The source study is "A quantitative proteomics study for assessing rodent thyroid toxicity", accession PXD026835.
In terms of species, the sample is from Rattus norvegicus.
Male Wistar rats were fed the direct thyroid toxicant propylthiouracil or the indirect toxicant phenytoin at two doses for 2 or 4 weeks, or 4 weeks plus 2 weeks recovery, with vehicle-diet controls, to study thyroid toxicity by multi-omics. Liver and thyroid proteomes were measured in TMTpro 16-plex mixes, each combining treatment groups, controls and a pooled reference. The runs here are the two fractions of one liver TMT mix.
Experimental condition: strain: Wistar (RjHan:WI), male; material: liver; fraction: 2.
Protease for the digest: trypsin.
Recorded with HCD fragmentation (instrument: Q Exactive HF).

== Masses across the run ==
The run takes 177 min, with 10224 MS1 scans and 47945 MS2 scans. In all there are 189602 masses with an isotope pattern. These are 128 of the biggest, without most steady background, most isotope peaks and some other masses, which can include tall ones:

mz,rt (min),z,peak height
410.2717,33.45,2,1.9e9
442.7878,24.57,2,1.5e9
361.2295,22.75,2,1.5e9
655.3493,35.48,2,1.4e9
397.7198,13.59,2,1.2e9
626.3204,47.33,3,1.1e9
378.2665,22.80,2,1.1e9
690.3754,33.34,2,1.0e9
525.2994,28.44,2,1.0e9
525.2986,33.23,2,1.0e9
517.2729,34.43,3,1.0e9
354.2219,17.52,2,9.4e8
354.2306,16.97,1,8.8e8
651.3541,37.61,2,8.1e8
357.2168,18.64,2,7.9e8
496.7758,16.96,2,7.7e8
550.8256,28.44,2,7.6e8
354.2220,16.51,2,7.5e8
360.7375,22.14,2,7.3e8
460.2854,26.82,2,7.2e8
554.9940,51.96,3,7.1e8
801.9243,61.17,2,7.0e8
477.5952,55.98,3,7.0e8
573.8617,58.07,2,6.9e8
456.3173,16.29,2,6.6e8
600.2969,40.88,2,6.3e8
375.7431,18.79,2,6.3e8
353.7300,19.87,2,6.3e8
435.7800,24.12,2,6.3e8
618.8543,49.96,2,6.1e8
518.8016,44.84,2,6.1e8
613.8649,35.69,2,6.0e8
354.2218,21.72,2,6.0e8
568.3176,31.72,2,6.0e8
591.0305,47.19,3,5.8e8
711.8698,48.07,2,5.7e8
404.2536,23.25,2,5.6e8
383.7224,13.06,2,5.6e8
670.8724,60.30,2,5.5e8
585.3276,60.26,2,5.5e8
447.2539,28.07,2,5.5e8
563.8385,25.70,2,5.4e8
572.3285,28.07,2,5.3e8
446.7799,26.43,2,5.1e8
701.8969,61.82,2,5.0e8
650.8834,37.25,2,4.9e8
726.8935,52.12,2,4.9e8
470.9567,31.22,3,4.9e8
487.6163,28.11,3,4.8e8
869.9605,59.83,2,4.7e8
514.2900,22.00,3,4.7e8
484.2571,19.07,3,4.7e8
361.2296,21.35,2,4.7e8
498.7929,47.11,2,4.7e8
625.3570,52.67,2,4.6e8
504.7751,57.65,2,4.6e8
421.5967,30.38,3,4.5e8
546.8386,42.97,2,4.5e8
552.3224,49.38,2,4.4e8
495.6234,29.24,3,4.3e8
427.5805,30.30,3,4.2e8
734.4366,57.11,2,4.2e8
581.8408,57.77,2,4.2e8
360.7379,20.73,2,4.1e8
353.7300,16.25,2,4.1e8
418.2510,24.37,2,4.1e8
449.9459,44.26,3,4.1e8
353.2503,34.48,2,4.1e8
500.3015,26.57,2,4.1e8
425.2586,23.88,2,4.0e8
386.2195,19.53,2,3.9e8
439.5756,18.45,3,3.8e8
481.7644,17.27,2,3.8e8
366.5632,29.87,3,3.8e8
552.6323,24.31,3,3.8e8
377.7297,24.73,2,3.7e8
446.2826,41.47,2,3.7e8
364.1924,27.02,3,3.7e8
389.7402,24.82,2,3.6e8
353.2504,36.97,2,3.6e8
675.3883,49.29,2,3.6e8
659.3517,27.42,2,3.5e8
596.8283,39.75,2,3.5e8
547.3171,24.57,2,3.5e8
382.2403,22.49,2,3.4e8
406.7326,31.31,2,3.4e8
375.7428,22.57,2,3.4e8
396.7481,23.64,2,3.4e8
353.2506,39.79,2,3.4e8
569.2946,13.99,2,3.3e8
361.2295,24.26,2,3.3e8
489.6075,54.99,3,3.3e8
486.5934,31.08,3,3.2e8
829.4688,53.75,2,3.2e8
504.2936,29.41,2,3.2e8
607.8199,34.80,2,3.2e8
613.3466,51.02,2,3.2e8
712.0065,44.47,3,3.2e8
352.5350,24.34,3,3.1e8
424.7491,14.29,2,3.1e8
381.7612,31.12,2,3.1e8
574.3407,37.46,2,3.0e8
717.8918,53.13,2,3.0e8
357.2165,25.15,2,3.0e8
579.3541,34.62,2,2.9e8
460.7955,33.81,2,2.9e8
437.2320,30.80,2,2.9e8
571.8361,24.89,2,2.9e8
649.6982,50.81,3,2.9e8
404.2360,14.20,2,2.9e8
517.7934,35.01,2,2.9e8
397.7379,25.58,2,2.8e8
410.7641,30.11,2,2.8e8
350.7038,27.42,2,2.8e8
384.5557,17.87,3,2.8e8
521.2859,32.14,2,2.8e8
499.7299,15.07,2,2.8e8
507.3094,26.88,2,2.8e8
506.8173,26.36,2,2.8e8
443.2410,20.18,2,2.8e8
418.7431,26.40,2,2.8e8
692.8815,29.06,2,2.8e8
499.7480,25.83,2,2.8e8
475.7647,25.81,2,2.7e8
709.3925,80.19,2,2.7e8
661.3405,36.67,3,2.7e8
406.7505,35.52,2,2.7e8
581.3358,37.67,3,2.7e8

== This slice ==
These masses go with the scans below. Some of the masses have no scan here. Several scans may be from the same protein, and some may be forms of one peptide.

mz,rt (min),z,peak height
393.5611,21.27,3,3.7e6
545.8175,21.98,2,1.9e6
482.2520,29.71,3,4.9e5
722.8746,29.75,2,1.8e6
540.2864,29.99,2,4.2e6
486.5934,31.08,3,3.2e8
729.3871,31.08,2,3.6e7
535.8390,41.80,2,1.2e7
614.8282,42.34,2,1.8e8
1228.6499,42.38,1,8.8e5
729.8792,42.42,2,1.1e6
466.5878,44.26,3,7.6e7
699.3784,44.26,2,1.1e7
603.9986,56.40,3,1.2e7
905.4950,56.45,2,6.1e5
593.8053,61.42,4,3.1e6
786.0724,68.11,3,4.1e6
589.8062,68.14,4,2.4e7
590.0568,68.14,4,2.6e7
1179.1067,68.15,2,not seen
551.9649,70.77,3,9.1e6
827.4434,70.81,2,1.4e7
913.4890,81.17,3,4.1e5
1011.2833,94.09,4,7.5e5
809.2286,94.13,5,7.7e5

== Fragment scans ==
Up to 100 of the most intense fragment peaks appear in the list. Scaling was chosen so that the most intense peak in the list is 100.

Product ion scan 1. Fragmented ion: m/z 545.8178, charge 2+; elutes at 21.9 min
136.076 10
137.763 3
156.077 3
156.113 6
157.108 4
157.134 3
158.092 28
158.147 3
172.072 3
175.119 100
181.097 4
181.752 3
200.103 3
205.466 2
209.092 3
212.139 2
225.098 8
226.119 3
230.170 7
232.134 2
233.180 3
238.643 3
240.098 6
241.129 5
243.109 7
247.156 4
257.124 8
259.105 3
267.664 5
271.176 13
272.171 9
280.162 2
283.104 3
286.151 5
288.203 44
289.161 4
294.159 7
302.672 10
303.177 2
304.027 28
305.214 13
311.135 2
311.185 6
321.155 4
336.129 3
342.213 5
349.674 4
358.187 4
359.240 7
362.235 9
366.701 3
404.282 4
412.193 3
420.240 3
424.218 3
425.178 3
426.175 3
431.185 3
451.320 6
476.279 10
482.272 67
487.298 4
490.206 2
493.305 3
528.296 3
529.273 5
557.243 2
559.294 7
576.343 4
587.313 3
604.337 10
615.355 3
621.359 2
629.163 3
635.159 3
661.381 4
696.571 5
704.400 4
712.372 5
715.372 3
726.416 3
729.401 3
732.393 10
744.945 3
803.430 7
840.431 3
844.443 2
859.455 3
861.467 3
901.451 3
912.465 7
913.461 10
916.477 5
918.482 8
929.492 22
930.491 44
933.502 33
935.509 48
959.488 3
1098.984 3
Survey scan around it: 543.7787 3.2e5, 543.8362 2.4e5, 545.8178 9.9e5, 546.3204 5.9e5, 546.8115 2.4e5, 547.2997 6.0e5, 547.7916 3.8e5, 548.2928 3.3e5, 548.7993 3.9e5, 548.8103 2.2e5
Interpretation: [+304.2071]-GNQQALR
ID confidence: 99%
Alternative assignments: none found
What each peak is:
- 175.12: y1
- 288.20: y2
- 359.24: y3
- 487.30: y4
- 615.36: y5
- 729.40: y6
- 362.24: b1
- 476.28: b2
- 604.34: b3
- 732.39: b4
- 803.43: b5
- 157.11: y1-H2O
- 158.09: y1-NH3
- 271.18: y2-NH3
- 342.21: y3-NH3
- 712.37: y6-NH3
- 587.31: b3-NH3
- 715.37: b4-NH3
- 576.34: a3
- 704.40: a4
- 305.21: whole tag

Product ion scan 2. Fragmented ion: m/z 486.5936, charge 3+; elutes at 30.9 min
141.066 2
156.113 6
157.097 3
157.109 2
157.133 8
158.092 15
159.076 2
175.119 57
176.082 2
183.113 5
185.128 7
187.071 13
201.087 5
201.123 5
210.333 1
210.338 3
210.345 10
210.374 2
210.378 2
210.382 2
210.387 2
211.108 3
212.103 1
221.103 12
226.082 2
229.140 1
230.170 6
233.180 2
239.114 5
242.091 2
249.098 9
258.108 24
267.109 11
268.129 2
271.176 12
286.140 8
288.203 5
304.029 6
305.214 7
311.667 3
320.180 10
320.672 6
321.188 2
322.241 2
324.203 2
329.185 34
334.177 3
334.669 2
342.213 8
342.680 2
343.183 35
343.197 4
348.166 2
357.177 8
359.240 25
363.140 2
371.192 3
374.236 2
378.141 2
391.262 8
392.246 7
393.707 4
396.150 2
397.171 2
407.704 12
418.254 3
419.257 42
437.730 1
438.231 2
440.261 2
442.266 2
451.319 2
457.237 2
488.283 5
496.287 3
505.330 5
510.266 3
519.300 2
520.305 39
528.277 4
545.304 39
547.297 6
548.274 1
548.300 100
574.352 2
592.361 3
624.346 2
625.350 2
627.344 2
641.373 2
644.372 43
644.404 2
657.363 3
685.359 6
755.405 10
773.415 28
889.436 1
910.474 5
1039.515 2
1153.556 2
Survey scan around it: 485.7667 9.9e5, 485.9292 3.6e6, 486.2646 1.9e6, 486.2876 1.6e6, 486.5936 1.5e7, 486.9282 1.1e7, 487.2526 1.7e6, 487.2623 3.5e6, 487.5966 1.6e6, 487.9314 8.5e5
Interpretation: [+304.2071]-NEHEVGEAIR
ID confidence: 99%
Alternative assignments: none found
What each peak is:
- 175.12: y1
- 288.20: y2
- 359.24: y3
- 488.28: y4
- 545.30: y5
- 644.37: y6
- 773.42: y7
- 910.47: y8
- 1039.52: y9
- 419.26: b1
- 548.30: b2
- 685.36: b3
- 343.18: b3++
- 407.70: b4++
- 457.24: b5++
- 157.11: y1-H2O
- 158.09: y1-NH3
- 271.18: y2-NH3
- 342.21: y3-NH3
- 528.28: y5-NH3
- 627.34: y6-NH3
- 755.41: y7-H2O
- 334.18: b3-H2O++
- 334.67: b3-NH3++
- 391.26: a1
- 520.31: a2
- 657.36: a3
- 157.10: int(VG)
- 157.13: int(AI-CO)
- 159.08: int(GE-CO)
- 185.13: int(AI)
- 187.07: int(GE)
- 201.09: int(EA)
- 239.11: int(EH-CO)
- 249.10: int(EH-H2O)
- 258.11: int(GEA)
- 267.11: int(EH)
- 268.13: int(EVG-H2O)
- 286.14: int(EVG)
- 357.18: int(VGEA)
- 371.19: int(GEAI)
- 378.14: int(EHE-H2O)
- 396.15: int(EHE)
- 305.21: whole tag

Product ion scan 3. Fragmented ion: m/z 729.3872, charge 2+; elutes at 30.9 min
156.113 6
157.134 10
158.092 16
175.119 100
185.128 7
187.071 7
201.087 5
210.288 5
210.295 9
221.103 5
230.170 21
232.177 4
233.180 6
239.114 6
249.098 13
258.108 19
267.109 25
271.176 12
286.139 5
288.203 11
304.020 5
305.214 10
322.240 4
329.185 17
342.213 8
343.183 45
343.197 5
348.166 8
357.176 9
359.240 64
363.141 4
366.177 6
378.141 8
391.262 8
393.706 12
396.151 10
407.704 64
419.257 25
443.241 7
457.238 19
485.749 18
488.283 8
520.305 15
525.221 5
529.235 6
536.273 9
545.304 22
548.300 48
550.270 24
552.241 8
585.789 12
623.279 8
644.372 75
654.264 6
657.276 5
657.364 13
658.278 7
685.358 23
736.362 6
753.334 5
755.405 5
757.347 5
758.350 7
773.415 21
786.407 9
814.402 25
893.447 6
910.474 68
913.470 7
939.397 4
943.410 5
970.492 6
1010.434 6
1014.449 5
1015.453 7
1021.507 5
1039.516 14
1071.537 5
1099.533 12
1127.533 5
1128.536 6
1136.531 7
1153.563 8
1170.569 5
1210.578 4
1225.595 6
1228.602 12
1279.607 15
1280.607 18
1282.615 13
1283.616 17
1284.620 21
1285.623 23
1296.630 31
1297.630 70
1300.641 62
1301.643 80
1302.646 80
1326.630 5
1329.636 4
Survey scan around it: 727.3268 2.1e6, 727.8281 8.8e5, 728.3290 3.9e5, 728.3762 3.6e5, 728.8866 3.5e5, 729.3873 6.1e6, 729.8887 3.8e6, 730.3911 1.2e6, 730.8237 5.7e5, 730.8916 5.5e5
Same neutral mass as scan 2, at another charge and at about the same time. Recurring here: that scan's y2, y3, y4, y5, y6, y7, y8 and y9.
Interpretation: [+304.2071]-NEHEVGEAIR
ID confidence: 99%
Alternative assignments: none found
What each peak is:
- 175.12: y1
- 288.20: y2
- 359.24: y3
- 488.28: y4
- 545.30: y5
- 644.37: y6
- 773.42: y7
- 910.47: y8
- 1039.52: y9
- 419.26: b1
- 548.30: b2
- 685.36: b3
- 814.40: b4
- 913.47: b5
- 457.24: b5++
- 970.49: b6
- 485.75: b6++
- 1099.53: b7
- 550.27: b7++
- 1170.57: b8
- 585.79: b8++
- 158.09: y1-NH3
- 271.18: y2-NH3
- 342.21: y3-NH3
- 755.41: y7-H2O
- 893.45: y8-NH3
- 1021.51: y9-H2O
- 391.26: a1
- 520.31: a2
- 657.36: a3
- 786.41: a4
- 1071.54: a7
- 157.13: int(AI-CO)
- 185.13: int(AI)
- 187.07: int(GE)
- 201.09: int(EA)
- 239.11: int(EH-CO)
- 249.10: int(EH-H2O)
- 258.11: int(GEA)
- 267.11: int(EH)
- 286.14: int(EVG)
- 348.17: int(HEV-H2O)
- 357.18: int(VGEA)
- 366.18: int(HEV)
- 378.14: int(EHE-H2O)
- 396.15: int(EHE)
- 305.21: whole tag

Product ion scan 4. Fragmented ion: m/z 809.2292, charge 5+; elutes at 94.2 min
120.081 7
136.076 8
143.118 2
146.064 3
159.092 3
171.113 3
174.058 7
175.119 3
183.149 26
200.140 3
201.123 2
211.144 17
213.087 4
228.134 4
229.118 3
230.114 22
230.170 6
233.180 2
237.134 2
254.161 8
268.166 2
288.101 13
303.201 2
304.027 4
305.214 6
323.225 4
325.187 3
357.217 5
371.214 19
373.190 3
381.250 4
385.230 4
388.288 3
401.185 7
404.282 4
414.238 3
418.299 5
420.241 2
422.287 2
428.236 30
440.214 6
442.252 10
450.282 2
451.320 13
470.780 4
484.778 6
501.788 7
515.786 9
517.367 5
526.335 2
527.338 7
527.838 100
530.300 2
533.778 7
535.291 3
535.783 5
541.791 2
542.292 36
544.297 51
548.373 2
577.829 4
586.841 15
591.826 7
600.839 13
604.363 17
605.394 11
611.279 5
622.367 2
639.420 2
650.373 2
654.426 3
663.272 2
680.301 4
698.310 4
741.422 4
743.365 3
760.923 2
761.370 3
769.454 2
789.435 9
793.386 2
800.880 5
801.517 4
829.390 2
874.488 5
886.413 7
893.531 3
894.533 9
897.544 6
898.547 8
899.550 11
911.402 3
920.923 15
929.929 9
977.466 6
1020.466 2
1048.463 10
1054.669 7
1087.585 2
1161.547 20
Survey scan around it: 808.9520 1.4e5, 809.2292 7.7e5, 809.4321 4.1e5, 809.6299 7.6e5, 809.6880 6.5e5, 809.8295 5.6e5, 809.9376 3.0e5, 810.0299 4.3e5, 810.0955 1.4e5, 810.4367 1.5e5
Interpretation: [+42.0106]-MNLSTANHHIPLNDGNSIPIIGLGTYSDPRPVPGK[+304.2071]
ID confidence: 99%
Alternative assignments: none found
What each peak is:
- 451.32: y1
- 605.39: y3
- 303.20: y3++
- 801.52: y5
- 1054.67: y7
- 527.84: y7++
- 760.92: y11++
- 789.44: y12++
- 874.49: y14++
- 174.06: b1
- 288.10: b2
- 401.19: b3
- 911.40: b8
- 1048.46: b9
- 1161.55: b10
- 743.37: b13++
- 800.88: b14++
- 829.39: b15++
- 886.41: b16++
- 929.93: b17++
- 920.92: b17-H2O++
- 977.47: b18-H2O++
- 146.06: a1
- 373.19: a3
- 1020.47: a9
- 228.13: int(GLG)
- 325.19: int(PLN)
- 381.25: int(PIIG)
- 440.21: int(PLND)
- 450.28: int(PRPV)
- 611.28: int(PLNDGN)
- 136.08: Y immonium
- 305.21: whole tag

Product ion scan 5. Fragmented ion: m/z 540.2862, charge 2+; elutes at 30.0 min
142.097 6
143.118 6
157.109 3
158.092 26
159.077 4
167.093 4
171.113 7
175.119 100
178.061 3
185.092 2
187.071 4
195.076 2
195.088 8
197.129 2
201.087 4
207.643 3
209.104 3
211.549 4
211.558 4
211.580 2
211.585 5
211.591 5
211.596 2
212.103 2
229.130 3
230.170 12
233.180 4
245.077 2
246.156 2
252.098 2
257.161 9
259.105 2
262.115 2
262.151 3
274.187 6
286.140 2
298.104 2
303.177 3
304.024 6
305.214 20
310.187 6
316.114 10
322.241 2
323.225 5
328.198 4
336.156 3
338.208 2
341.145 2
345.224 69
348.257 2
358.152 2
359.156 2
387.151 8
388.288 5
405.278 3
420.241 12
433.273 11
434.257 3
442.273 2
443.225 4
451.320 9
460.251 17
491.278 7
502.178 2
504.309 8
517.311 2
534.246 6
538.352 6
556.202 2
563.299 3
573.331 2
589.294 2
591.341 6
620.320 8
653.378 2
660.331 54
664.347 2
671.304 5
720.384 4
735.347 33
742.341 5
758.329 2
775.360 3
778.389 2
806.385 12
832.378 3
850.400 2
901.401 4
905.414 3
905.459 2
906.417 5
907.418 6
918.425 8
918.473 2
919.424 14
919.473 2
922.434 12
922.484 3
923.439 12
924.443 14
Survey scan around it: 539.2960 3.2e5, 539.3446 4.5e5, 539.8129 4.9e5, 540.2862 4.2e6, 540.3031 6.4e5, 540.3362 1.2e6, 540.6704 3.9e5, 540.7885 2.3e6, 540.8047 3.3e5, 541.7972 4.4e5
Interpretation: [+304.2071]-DAEDAVR
ID confidence: 99%
Alternative assignments: none found
What each peak is:
- 175.12: y1
- 274.19: y2
- 345.22: y3
- 460.25: y4
- 589.29: y5
- 660.33: y6
- 420.24: b1
- 491.28: b2
- 620.32: b3
- 735.35: b4
- 806.39: b5
- 905.46: b6
- 157.11: y1-H2O
- 158.09: y1-NH3
- 257.16: y2-NH3
- 328.20: y3-NH3
- 443.23: y4-NH3
- 778.39: a5
- 143.12: int(AV-CO)
- 159.08: int(DA-CO)
- 171.11: int(AV)
- 187.07: int(DA)
- 201.09: int(AE)
- 245.08: int(ED)
- 286.14: int(DAV)
- 298.10: int(AED-H2O)
- 316.11: int(AED)
- 387.15: int(AEDA)
- 305.21: whole tag

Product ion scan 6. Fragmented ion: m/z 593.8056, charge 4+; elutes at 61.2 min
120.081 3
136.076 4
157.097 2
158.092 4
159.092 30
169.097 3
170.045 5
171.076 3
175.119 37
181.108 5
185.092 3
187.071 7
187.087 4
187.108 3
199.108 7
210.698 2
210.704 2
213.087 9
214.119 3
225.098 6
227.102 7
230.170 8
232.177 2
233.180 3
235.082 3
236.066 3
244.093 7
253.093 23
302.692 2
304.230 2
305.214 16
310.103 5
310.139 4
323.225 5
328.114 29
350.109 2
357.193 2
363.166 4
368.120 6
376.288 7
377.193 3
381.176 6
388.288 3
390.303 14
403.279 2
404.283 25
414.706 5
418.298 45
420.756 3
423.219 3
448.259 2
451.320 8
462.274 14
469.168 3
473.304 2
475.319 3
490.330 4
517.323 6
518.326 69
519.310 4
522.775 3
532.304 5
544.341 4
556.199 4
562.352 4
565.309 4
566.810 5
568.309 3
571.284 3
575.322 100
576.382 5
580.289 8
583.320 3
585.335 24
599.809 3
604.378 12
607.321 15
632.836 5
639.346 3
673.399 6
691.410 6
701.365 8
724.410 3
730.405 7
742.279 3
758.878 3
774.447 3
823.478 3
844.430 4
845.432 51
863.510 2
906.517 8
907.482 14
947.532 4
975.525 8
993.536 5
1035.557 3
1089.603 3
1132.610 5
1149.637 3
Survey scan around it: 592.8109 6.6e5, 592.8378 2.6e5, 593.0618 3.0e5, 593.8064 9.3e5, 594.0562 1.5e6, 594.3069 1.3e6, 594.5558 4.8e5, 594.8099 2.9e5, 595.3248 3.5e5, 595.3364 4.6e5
Interpretation: [+304.2071]-LWSTDHDPEM[+15.9949]VRPALER
ID confidence: 99%
Alternative assignments: none found
What each peak is:
- 175.12: y1
- 585.34: y5
- 420.76: y7++
- 607.32: y10++
- 418.30: b1
- 604.38: b2
- 691.41: b3
- 907.48: b5
- 522.78: b6++
- 580.29: b7++
- 158.09: y1-NH3
- 568.31: y5-NH3
- 724.41: y6-NH3
- 823.48: y7-NH3
- 1149.64: y10-CH4SO
- 575.32: y10-CH4SO++
- 673.40: b3-H2O
- 774.45: b4-H2O
- 571.28: b7-H2O++
- 390.30: a1
- 576.38: a2
- 368.12: int(DHD)
- 469.17: int(TDHD)
- 159.09: W immonium
- 305.21: whole tag

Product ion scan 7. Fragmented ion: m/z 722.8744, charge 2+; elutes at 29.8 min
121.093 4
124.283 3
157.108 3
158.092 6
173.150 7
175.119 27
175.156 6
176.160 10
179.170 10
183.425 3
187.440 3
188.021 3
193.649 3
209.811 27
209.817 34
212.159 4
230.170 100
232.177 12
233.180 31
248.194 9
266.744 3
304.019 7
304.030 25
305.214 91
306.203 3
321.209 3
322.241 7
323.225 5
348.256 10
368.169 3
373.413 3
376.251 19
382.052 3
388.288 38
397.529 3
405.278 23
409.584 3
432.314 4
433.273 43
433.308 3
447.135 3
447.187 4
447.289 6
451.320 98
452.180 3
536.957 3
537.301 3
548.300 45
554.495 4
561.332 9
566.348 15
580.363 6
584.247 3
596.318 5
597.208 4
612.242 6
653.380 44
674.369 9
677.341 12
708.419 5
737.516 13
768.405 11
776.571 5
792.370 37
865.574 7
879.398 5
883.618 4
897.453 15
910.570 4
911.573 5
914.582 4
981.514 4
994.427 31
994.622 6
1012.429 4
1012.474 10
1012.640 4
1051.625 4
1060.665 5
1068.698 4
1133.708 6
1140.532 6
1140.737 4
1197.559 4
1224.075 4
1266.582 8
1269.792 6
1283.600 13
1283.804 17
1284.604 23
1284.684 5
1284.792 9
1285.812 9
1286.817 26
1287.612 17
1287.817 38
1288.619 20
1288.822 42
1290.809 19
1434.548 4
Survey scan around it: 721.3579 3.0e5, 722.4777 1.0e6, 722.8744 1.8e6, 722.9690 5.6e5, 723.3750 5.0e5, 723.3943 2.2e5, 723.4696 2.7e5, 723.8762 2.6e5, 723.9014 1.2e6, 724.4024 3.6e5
Interpretation: [+304.2071]-QDEDSDK[+304.2071]
ID confidence: 99%
Alternative assignments: none found
What each peak is:
- 451.32: y1
- 566.35: y2
- 653.38: y3
- 768.41: y4
- 897.45: y5
- 1012.47: y6
- 433.27: b1
- 548.30: b2
- 677.34: b3
- 792.37: b4
- 879.40: b5
- 994.43: b6
- 433.31: y1-H2O
- 405.28: a1
- 447.14: int(DEDS)
- 305.21: whole tag

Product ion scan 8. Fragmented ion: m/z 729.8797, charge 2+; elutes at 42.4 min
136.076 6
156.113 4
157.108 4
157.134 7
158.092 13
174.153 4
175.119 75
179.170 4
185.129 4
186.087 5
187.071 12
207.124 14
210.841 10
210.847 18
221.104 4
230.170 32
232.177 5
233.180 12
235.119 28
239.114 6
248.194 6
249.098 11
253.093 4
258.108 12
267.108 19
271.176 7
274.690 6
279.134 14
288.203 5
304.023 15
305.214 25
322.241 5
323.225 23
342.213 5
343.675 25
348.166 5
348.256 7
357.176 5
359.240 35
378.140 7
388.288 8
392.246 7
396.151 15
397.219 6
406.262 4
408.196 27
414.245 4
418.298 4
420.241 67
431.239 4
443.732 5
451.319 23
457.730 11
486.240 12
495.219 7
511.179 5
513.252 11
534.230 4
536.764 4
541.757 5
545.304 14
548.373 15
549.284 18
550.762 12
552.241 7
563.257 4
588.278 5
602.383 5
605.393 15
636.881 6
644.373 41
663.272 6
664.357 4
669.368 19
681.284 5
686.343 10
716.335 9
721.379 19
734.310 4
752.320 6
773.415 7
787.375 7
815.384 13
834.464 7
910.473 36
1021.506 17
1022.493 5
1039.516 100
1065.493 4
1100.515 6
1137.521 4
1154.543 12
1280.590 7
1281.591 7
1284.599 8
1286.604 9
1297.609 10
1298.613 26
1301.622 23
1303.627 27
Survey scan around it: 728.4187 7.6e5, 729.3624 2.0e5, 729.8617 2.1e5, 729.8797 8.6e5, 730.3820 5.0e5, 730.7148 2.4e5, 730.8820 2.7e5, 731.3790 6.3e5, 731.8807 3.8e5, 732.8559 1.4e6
Relative to scan 3, the neutral mass is about 0.98 Da heavier. Recurring here: scan 3's y1, y2, y3, y5, y6, y7, y8 and y9. Moved by the same mass, divided by the ion's charge: scan 3's b1 to 420.24, b2 to 549.28, b3 to 686.34, b4 to 815.38, b5++ to 457.73.
Interpretation: [+304.2071]-N[+0.9840]EHEVGEAIR
ID confidence: 99%
Alternative assignments: none found
What each peak is:
- 175.12: y1
- 288.20: y2
- 359.24: y3
- 545.30: y5
- 644.37: y6
- 773.42: y7
- 910.47: y8
- 1039.52: y9
- 420.24: b1
- 549.28: b2
- 686.34: b3
- 815.38: b4
- 457.73: b5++
- 486.24: b6++
- 1100.52: b7
- 550.76: b7++
- 157.11: y1-H2O
- 158.09: y1-NH3
- 271.18: y2-NH3
- 342.21: y3-NH3
- 1021.51: y9-H2O
- 1022.49: y9-NH3
- 541.76: b7-H2O++
- 392.25: a1
- 157.13: int(AI-CO)
- 185.13: int(AI)
- 187.07: int(GE)
- 239.11: int(EH-CO)
- 249.10: int(EH-H2O)
- 258.11: int(GEA)
- 267.11: int(EH)
- 357.18: int(VGEA)
- 378.14: int(EHE-H2O)
- 396.15: int(EHE)
- 495.22: int(EHEV)
- 305.21: whole tag

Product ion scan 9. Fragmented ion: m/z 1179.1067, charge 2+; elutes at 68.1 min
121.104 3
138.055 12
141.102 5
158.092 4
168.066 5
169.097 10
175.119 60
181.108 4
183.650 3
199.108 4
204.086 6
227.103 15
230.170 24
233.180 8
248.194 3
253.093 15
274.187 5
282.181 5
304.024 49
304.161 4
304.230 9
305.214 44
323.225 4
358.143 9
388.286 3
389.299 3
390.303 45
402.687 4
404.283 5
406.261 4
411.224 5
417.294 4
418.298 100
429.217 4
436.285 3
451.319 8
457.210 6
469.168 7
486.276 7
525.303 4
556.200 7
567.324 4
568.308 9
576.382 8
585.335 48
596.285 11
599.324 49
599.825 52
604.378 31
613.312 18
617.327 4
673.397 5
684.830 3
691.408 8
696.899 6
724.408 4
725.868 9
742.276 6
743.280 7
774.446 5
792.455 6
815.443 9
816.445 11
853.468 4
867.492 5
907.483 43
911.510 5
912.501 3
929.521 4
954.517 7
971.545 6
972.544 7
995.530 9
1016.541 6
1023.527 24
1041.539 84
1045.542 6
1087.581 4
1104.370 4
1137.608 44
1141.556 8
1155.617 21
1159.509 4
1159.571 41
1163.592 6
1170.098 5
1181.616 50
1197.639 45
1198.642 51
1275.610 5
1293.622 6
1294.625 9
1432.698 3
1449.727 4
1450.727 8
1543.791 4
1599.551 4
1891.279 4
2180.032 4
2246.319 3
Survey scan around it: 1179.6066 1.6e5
Interpretation: [+304.2071]-LWSTDHDPEMVRPALER with an M+1 precursor
ID confidence: 99%
Alternative assignments: none found
What each peak is:
- 175.12: y1
- 304.16: y2
- 585.34: y5
- 971.55: y8
- 486.28: y8++
- 1197.64: y10
- 599.32: y10++
- 1449.73: y12
- 418.30: b1
- 604.38: b2
- 691.41: b3
- 792.46: b4
- 907.48: b5
- 1159.57: b7
- 158.09: y1-NH3
- 567.32: y5-H2O
- 568.31: y5-NH3
- 724.41: y6-NH3
- 954.52: y8-NH3
- 1432.70: y12-NH3
- 673.40: b3-H2O
- 774.45: b4-H2O
- 1141.56: b7-H2O
- 390.30: a1
- 576.38: a2
- 1170.10: p-NH3++
- 141.10: int(PA-CO)
- 169.10: int(PA)
- 199.11: int(PE-CO)
- 227.10: int(PE)
- 253.09: int(DH)
- 282.18: int(PAL)
- 358.14: int(PEM)
- 411.22: int(PALE)
- 457.21: int(PEMV)
- 469.17: int(TDHD)
- 613.31: int(PEMVR)
- 305.21: whole tag
- 599.83: y10++ isotope
- 972.54: y8 isotope
- 1198.64: y10 isotope
- 1450.73: y12 isotope

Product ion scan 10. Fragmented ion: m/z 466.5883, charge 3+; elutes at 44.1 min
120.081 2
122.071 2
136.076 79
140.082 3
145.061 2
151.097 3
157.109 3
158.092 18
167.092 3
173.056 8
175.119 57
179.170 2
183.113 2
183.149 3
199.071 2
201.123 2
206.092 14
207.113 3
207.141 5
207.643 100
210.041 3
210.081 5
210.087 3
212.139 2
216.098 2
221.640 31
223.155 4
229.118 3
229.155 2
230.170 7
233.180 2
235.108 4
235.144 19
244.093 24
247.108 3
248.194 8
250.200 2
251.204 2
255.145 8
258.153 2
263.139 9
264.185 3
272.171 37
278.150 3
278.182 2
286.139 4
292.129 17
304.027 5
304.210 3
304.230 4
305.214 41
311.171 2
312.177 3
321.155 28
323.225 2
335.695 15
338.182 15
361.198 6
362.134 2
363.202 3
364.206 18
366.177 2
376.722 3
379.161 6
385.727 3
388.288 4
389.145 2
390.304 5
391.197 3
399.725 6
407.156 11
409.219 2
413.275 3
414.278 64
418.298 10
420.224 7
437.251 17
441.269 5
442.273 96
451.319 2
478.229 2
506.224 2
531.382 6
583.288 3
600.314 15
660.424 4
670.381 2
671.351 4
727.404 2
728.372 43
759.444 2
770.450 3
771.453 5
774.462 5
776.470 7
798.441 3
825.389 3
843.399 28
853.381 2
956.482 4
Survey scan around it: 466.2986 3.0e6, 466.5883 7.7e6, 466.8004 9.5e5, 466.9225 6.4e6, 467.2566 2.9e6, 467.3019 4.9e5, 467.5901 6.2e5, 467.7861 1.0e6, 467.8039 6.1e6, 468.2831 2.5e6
Interpretation: [+304.2071]-HIDGAYVYR
ID confidence: 99%
Alternative assignments: none found
What each peak is:
- 175.12: y1
- 338.18: y2
- 437.25: y3
- 600.31: y4
- 671.35: y5
- 728.37: y6
- 843.40: y7
- 956.48: y8
- 442.27: b1
- 221.64: b1++
- 278.18: b2++
- 670.38: b3
- 335.70: b3++
- 727.40: b4
- 364.21: b4++
- 798.44: b5
- 399.73: b5++
- 157.11: y1-H2O
- 158.09: y1-NH3
- 321.16: y2-NH3
- 420.22: y3-NH3
- 583.29: y4-NH3
- 825.39: y7-H2O
- 414.28: a1
- 770.45: a5
- 145.06: int(DG-CO)
- 173.06: int(DG)
- 201.12: int(ID-CO)
- 207.11: int(AY-CO)
- 229.12: int(ID)
- 235.11: int(AY)
- 235.14: int(YV-CO)
- 244.09: int(DGA)
- 263.14: int(YV)
- 286.14: int(IDG)
- 292.13: int(GAY)
- 391.20: int(GAYV)
- 407.16: int(DGAY)
- 136.08: Y immonium
- 305.21: whole tag

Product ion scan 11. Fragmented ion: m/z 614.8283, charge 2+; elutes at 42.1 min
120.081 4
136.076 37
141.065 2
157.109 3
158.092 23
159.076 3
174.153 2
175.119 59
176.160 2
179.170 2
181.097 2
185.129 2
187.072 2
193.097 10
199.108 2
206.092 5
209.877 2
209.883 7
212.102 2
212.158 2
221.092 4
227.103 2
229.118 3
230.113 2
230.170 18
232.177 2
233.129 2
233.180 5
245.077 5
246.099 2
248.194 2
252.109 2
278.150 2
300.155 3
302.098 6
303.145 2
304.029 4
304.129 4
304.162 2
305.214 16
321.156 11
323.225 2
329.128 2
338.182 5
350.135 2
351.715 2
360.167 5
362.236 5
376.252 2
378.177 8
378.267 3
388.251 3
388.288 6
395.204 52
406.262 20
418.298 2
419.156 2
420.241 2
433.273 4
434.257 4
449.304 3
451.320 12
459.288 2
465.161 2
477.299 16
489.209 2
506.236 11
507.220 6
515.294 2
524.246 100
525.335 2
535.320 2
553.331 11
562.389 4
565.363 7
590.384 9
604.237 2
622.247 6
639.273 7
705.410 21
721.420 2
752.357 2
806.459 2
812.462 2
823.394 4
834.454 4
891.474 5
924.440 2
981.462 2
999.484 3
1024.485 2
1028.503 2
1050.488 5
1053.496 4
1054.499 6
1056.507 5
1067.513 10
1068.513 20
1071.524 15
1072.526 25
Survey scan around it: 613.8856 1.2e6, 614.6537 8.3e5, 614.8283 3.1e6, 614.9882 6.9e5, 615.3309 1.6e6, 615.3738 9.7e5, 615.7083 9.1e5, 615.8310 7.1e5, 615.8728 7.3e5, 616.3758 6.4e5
Interpretation: [+304.2071]-TAIDEGYR
ID confidence: 99%
Alternative assignments: none found
What each peak is:
- 175.12: y1
- 338.18: y2
- 395.20: y3
- 524.25: y4
- 639.27: y5
- 752.36: y6
- 823.39: y7
- 406.26: b1
- 477.30: b2
- 590.38: b3
- 705.41: b4
- 834.45: b5
- 891.47: b6
- 157.11: y1-H2O
- 158.09: y1-NH3
- 321.16: y2-NH3
- 378.18: y3-NH3
- 506.24: y4-H2O
- 507.22: y4-NH3
- 622.25: y5-NH3
- 459.29: b2-H2O
- 378.27: a1
- 449.30: a2
- 562.39: a3
- 806.46: a5
- 159.08: int(EG-CO)
- 185.13: int(AI)
- 187.07: int(EG)
- 193.10: int(GY-CO)
- 221.09: int(GY)
- 229.12: int(ID)
- 245.08: int(DE)
- 300.16: int(AID)
- 302.10: int(DEG)
- 350.14: int(EGY)
- 465.16: int(DEGY)
- 136.08: Y immonium
- 305.21: whole tag

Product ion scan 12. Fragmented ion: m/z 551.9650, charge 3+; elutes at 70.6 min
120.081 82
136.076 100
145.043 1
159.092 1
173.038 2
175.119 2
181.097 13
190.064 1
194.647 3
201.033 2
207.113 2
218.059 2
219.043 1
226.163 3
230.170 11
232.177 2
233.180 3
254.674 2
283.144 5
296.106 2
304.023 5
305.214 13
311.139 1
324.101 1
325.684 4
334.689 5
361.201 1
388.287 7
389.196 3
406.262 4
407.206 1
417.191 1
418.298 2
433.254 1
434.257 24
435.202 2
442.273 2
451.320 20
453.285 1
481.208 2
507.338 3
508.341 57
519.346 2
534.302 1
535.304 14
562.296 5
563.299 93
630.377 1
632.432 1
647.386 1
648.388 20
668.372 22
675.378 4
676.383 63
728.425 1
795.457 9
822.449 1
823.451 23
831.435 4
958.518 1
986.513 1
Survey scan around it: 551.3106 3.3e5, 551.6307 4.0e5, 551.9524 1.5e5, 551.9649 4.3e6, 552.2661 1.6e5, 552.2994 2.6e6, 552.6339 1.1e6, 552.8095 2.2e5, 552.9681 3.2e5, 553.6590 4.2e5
Interpretation: [+304.2071]-EEIFYC[+57.0215]GK[+304.2071]
ID confidence: 99%
Alternative assignments: none found
What each peak is:
- 451.32: y1
- 226.16: y1++
- 508.34: y2
- 254.67: y2++
- 668.37: y3
- 334.69: y3++
- 831.44: y4
- 434.26: b1
- 563.30: b2
- 676.38: b3
- 823.45: b4
- 986.51: b5
- 406.26: a1
- 535.30: a2
- 648.39: a3
- 795.46: a4
- 958.52: a5
- 190.06: int(C[+57.0215]G-CO)
- 218.06: int(C[+57.0215]G)
- 283.14: int(FY-CO)
- 296.11: int(YC[+57.0215]-CO)
- 311.14: int(FY)
- 324.10: int(YC[+57.0215])
- 120.08: F immonium
- 136.08: Y immonium
- 305.21: whole tag

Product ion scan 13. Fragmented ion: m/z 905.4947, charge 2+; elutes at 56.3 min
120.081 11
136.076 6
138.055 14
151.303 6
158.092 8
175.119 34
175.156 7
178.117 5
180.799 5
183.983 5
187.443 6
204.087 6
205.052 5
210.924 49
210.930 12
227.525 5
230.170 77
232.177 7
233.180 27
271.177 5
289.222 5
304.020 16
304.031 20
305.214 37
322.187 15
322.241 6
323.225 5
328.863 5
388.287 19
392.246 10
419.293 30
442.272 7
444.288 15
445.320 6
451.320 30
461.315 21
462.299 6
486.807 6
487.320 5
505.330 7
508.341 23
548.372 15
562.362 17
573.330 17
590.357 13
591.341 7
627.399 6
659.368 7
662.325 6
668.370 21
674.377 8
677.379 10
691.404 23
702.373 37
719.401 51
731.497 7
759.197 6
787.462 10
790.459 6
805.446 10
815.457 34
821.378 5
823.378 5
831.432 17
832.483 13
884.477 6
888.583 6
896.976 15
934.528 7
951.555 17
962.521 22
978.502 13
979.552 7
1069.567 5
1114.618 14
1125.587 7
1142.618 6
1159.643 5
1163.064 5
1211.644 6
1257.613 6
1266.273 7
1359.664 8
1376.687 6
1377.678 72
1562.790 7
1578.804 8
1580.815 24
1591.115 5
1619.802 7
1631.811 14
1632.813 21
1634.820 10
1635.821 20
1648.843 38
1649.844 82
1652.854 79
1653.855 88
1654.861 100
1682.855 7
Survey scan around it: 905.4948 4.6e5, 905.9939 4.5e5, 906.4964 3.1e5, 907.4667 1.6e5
Against scan 12, this peptide measures about 156.10 Da heavier. Shared peaks include that scan's y1, y2, y3 and y4. Shifted by that mass: scan 12's b1 to 590.36 (b2 here), b2 to 719.40 (b3 here), b3 to 832.48 (b4 here), b4 to 979.55 (b5 here), b5 to 1142.62 (b6 here).
Interpretation: [+304.2071]-REEIFYC[+57.0215]GK[+304.2071]
ID confidence: 99%
Alternative assignments: none found
What each peak is:
- 451.32: y1
- 508.34: y2
- 668.37: y3
- 831.43: y4
- 978.50: y5
- 461.32: b1
- 590.36: b2
- 719.40: b3
- 832.48: b4
- 979.55: b5
- 1142.62: b6
- 1359.66: b8
- 573.33: b2-NH3
- 702.37: b3-NH3
- 815.46: b4-NH3
- 962.52: b5-NH3
- 1125.59: b6-NH3
- 562.36: a2
- 691.40: a3
- 951.56: a5
- 1114.62: a6
- 896.98: p-NH3++
- 120.08: F immonium
- 136.08: Y immonium
- 305.21: whole tag

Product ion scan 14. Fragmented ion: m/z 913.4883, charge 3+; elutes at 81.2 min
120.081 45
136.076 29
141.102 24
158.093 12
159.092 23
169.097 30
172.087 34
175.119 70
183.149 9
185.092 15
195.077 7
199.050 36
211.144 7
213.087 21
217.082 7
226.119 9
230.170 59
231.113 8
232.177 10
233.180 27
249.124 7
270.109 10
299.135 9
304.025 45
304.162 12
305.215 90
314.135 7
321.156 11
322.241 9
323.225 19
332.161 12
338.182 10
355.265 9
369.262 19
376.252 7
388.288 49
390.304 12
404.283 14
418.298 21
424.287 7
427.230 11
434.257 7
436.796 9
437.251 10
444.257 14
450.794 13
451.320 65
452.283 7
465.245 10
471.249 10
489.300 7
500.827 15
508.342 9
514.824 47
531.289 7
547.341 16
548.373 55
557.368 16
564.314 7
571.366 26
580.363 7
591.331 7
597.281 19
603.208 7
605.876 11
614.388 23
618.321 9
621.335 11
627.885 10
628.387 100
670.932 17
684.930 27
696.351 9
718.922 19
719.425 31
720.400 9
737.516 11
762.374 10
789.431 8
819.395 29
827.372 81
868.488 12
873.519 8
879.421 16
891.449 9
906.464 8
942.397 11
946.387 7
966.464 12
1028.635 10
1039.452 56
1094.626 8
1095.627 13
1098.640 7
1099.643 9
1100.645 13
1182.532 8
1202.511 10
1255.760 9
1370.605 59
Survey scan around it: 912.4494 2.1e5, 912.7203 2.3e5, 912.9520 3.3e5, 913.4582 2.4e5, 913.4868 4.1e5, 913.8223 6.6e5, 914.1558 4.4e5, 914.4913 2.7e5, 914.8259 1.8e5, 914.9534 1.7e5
Interpretation: [+304.2071]-K[+304.2071]YQLNLPAYPDTEC[+57.0215]VYR
ID confidence: 99%
Alternative assignments: none found
What each peak is:
- 175.12: y1
- 338.18: y2
- 437.25: y3
- 597.28: y4
- 827.37: y6
- 942.40: y7
- 1039.45: y8
- 1202.51: y9
- 1370.61: y11
- 737.52: b1
- 369.26: b1++
- 450.79: b2++
- 1028.64: b3
- 514.82: b3++
- 571.37: b4++
- 1255.76: b5
- 628.39: b5++
- 684.93: b6++
- 158.09: y1-NH3
- 321.16: y2-NH3
- 314.14: int(PDT)
- 332.16: int(PAY)
- 603.21: int(PDTEC[+57.0215])
- 136.08: Y immonium
- 305.22: whole tag

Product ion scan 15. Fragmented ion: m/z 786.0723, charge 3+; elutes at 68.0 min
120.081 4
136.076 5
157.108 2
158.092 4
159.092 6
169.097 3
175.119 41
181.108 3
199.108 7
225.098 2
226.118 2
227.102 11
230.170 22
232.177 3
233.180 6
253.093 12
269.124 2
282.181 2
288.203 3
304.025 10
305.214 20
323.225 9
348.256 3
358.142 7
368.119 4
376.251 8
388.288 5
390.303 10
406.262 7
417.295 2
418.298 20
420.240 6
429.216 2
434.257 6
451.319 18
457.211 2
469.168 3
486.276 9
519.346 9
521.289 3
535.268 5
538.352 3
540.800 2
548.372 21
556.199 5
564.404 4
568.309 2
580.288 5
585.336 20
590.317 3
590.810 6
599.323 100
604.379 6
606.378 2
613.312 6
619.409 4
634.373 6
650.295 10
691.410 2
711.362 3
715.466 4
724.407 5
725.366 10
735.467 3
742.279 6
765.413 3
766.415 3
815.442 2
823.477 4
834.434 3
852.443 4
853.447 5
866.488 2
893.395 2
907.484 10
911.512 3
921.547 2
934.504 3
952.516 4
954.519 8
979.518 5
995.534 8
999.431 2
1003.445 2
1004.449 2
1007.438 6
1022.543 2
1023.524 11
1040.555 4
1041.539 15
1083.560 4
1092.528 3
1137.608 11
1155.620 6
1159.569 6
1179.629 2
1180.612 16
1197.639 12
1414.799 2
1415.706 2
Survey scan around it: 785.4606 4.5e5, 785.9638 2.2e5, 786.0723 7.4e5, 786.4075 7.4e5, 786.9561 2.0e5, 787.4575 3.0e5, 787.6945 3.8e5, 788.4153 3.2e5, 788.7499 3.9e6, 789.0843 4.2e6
Compared with scan 6, this peptide measures about 16.00 Da lighter. Recurring here: that scan's b1, b2, b3, b5, b7++, y1 and y5. Moved by the same mass, divided by the ion's charge: that scan's y10++ to 599.32.
Interpretation: [+304.2071]-LWSTDHDPEMVRPALER
ID confidence: 99%
Alternative assignments: none found
What each peak is:
- 175.12: y1
- 585.34: y5
- 486.28: y8++
- 1197.64: y10
- 599.32: y10++
- 725.37: y12++
- 418.30: b1
- 604.38: b2
- 691.41: b3
- 907.48: b5
- 1159.57: b7
- 580.29: b7++
- 157.11: y1-H2O
- 158.09: y1-NH3
- 568.31: y5-NH3
- 724.41: y6-NH3
- 823.48: y7-NH3
- 954.52: y8-NH3
- 1083.56: y9-NH3
- 1179.63: y10-H2O
- 1180.61: y10-NH3
- 590.32: y10-H2O++
- 590.81: y10-NH3++
- 390.30: a1
- 169.10: int(PA)
- 199.11: int(PE-CO)
- 225.10: int(DH-CO)
- 227.10: int(PE)
- 253.09: int(DH)
- 282.18: int(PAL)
- 358.14: int(PEM)
- 368.12: int(DHD)
- 457.21: int(PEMV)
- 469.17: int(TDHD)
- 613.31: int(PEMVR)
- 159.09: W immonium
- 305.21: whole tag

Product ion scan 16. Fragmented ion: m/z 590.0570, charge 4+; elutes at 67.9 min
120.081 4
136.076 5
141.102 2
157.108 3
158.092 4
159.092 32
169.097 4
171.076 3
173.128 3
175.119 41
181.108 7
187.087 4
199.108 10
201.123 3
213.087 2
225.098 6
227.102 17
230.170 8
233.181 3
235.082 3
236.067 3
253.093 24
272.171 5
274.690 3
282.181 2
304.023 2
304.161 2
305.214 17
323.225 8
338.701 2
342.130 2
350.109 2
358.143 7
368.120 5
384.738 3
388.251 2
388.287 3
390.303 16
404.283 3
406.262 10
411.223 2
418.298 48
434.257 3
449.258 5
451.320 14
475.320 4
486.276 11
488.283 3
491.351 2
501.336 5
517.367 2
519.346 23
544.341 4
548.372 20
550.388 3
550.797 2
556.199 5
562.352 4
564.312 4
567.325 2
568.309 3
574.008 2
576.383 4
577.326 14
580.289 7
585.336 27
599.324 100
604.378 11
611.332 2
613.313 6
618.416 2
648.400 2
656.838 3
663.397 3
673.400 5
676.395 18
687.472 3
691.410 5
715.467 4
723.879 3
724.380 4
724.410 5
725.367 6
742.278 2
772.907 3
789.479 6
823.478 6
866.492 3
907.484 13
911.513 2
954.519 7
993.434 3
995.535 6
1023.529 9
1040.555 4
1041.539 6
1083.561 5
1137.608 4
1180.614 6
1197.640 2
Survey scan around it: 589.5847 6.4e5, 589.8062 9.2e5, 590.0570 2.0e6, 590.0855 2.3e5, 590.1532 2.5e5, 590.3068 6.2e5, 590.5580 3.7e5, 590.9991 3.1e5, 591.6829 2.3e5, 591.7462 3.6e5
Interpretation: [+304.2071]-LWSTDHDPEMVRPALER with an M+1 precursor
ID confidence: 99%
Alternative assignments: none found
What each peak is:
- 175.12: y1
- 304.16: y2
- 488.28: y4
- 585.34: y5
- 486.28: y8++
- 550.80: y9++
- 1197.64: y10
- 599.32: y10++
- 656.84: y11++
- 725.37: y12++
- 418.30: b1
- 604.38: b2
- 691.41: b3
- 907.48: b5
- 580.29: b7++
- 157.11: y1-H2O
- 158.09: y1-NH3
- 567.33: y5-H2O
- 568.31: y5-NH3
- 724.41: y6-NH3
- 823.48: y7-NH3
- 954.52: y8-NH3
- 1083.56: y9-NH3
- 1180.61: y10-NH3
- 673.40: b3-H2O
- 390.30: a1
- 576.38: a2
- 141.10: int(PA-CO)
- 169.10: int(PA)
- 199.11: int(PE-CO)
- 213.09: int(DP)
- 225.10: int(DH-CO)
- 227.10: int(PE)
- 253.09: int(DH)
- 282.18: int(PAL)
- 342.13: int(DPE)
- 358.14: int(PEM)
- 368.12: int(DHD)
- 411.22: int(PALE)
- 613.31: int(PEMVR)
- 159.09: W immonium
- 305.21: whole tag

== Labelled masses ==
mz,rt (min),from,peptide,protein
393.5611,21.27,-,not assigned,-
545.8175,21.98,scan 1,[+304.2071]-GNQQALR,Tcirg1
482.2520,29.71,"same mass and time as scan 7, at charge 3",[+304.2071]-QDEDSDK[+304.2071],Tcirg1
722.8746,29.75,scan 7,[+304.2071]-QDEDSDK[+304.2071],Tcirg1
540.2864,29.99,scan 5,[+304.2071]-DAEDAVR,Srsf7
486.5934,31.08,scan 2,[+304.2071]-NEHEVGEAIR,Akr1d1
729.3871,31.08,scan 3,[+304.2071]-NEHEVGEAIR,Akr1d1
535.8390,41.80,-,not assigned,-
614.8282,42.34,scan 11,[+304.2071]-TAIDEGYR,Akr1d1
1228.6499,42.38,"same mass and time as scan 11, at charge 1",[+304.2071]-TAIDEGYR,Akr1d1
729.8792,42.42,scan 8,[+304.2071]-N[+0.9840]EHEVGEAIR,Akr1d1
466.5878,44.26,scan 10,[+304.2071]-HIDGAYVYR,Akr1d1
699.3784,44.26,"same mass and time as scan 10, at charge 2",[+304.2071]-HIDGAYVYR,Akr1d1
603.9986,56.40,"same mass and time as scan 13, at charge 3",[+304.2071]-REEIFYC[+57.0215]GK[+304.2071],Akr1d1
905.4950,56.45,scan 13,[+304.2071]-REEIFYC[+57.0215]GK[+304.2071],Akr1d1
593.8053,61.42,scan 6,[+304.2071]-LWSTDHDPEM[+15.9949]VRPALER,Akr1d1
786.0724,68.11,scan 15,[+304.2071]-LWSTDHDPEMVRPALER,Akr1d1
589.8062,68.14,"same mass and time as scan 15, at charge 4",[+304.2071]-LWSTDHDPEMVRPALER,Akr1d1
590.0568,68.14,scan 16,[+304.2071]-LWSTDHDPEMVRPALER with an M+1 precursor,Akr1d1
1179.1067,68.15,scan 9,[+304.2071]-LWSTDHDPEMVRPALER with an M+1 precursor,Akr1d1
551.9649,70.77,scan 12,[+304.2071]-EEIFYC[+57.0215]GK[+304.2071],Akr1d1
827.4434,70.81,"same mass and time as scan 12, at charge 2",[+304.2071]-EEIFYC[+57.0215]GK[+304.2071],Akr1d1
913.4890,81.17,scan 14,[+304.2071]-K[+304.2071]YQLNLPAYPDTEC[+57.0215]VYR,Naxe
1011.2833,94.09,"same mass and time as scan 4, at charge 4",[+42.0106]-MNLSTANHHIPLNDGNSIPIIGLGTYSDPRPVPGK[+304.2071],Akr1d1
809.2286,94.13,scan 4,[+42.0106]-MNLSTANHHIPLNDGNSIPIIGLGTYSDPRPVPGK[+304.2071],Akr1d1

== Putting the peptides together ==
- Scans 1 and 7: 2 peptides of V-type proton ATPase subunit a (Tcirg1, A0A8I5ZND3). These scans cover residues 116-122 and 677-683 of its 837 residues.
- Scans 2, 3, 4, 6, 8, 9, 10, 11, 12, 13, 15 and 16: 7 peptides of Aldo-keto reductase family 1 member D1 (Akr1d1, P31210). These scans cover residues 1-35, 42-68 and 78-103 of its 326 residues.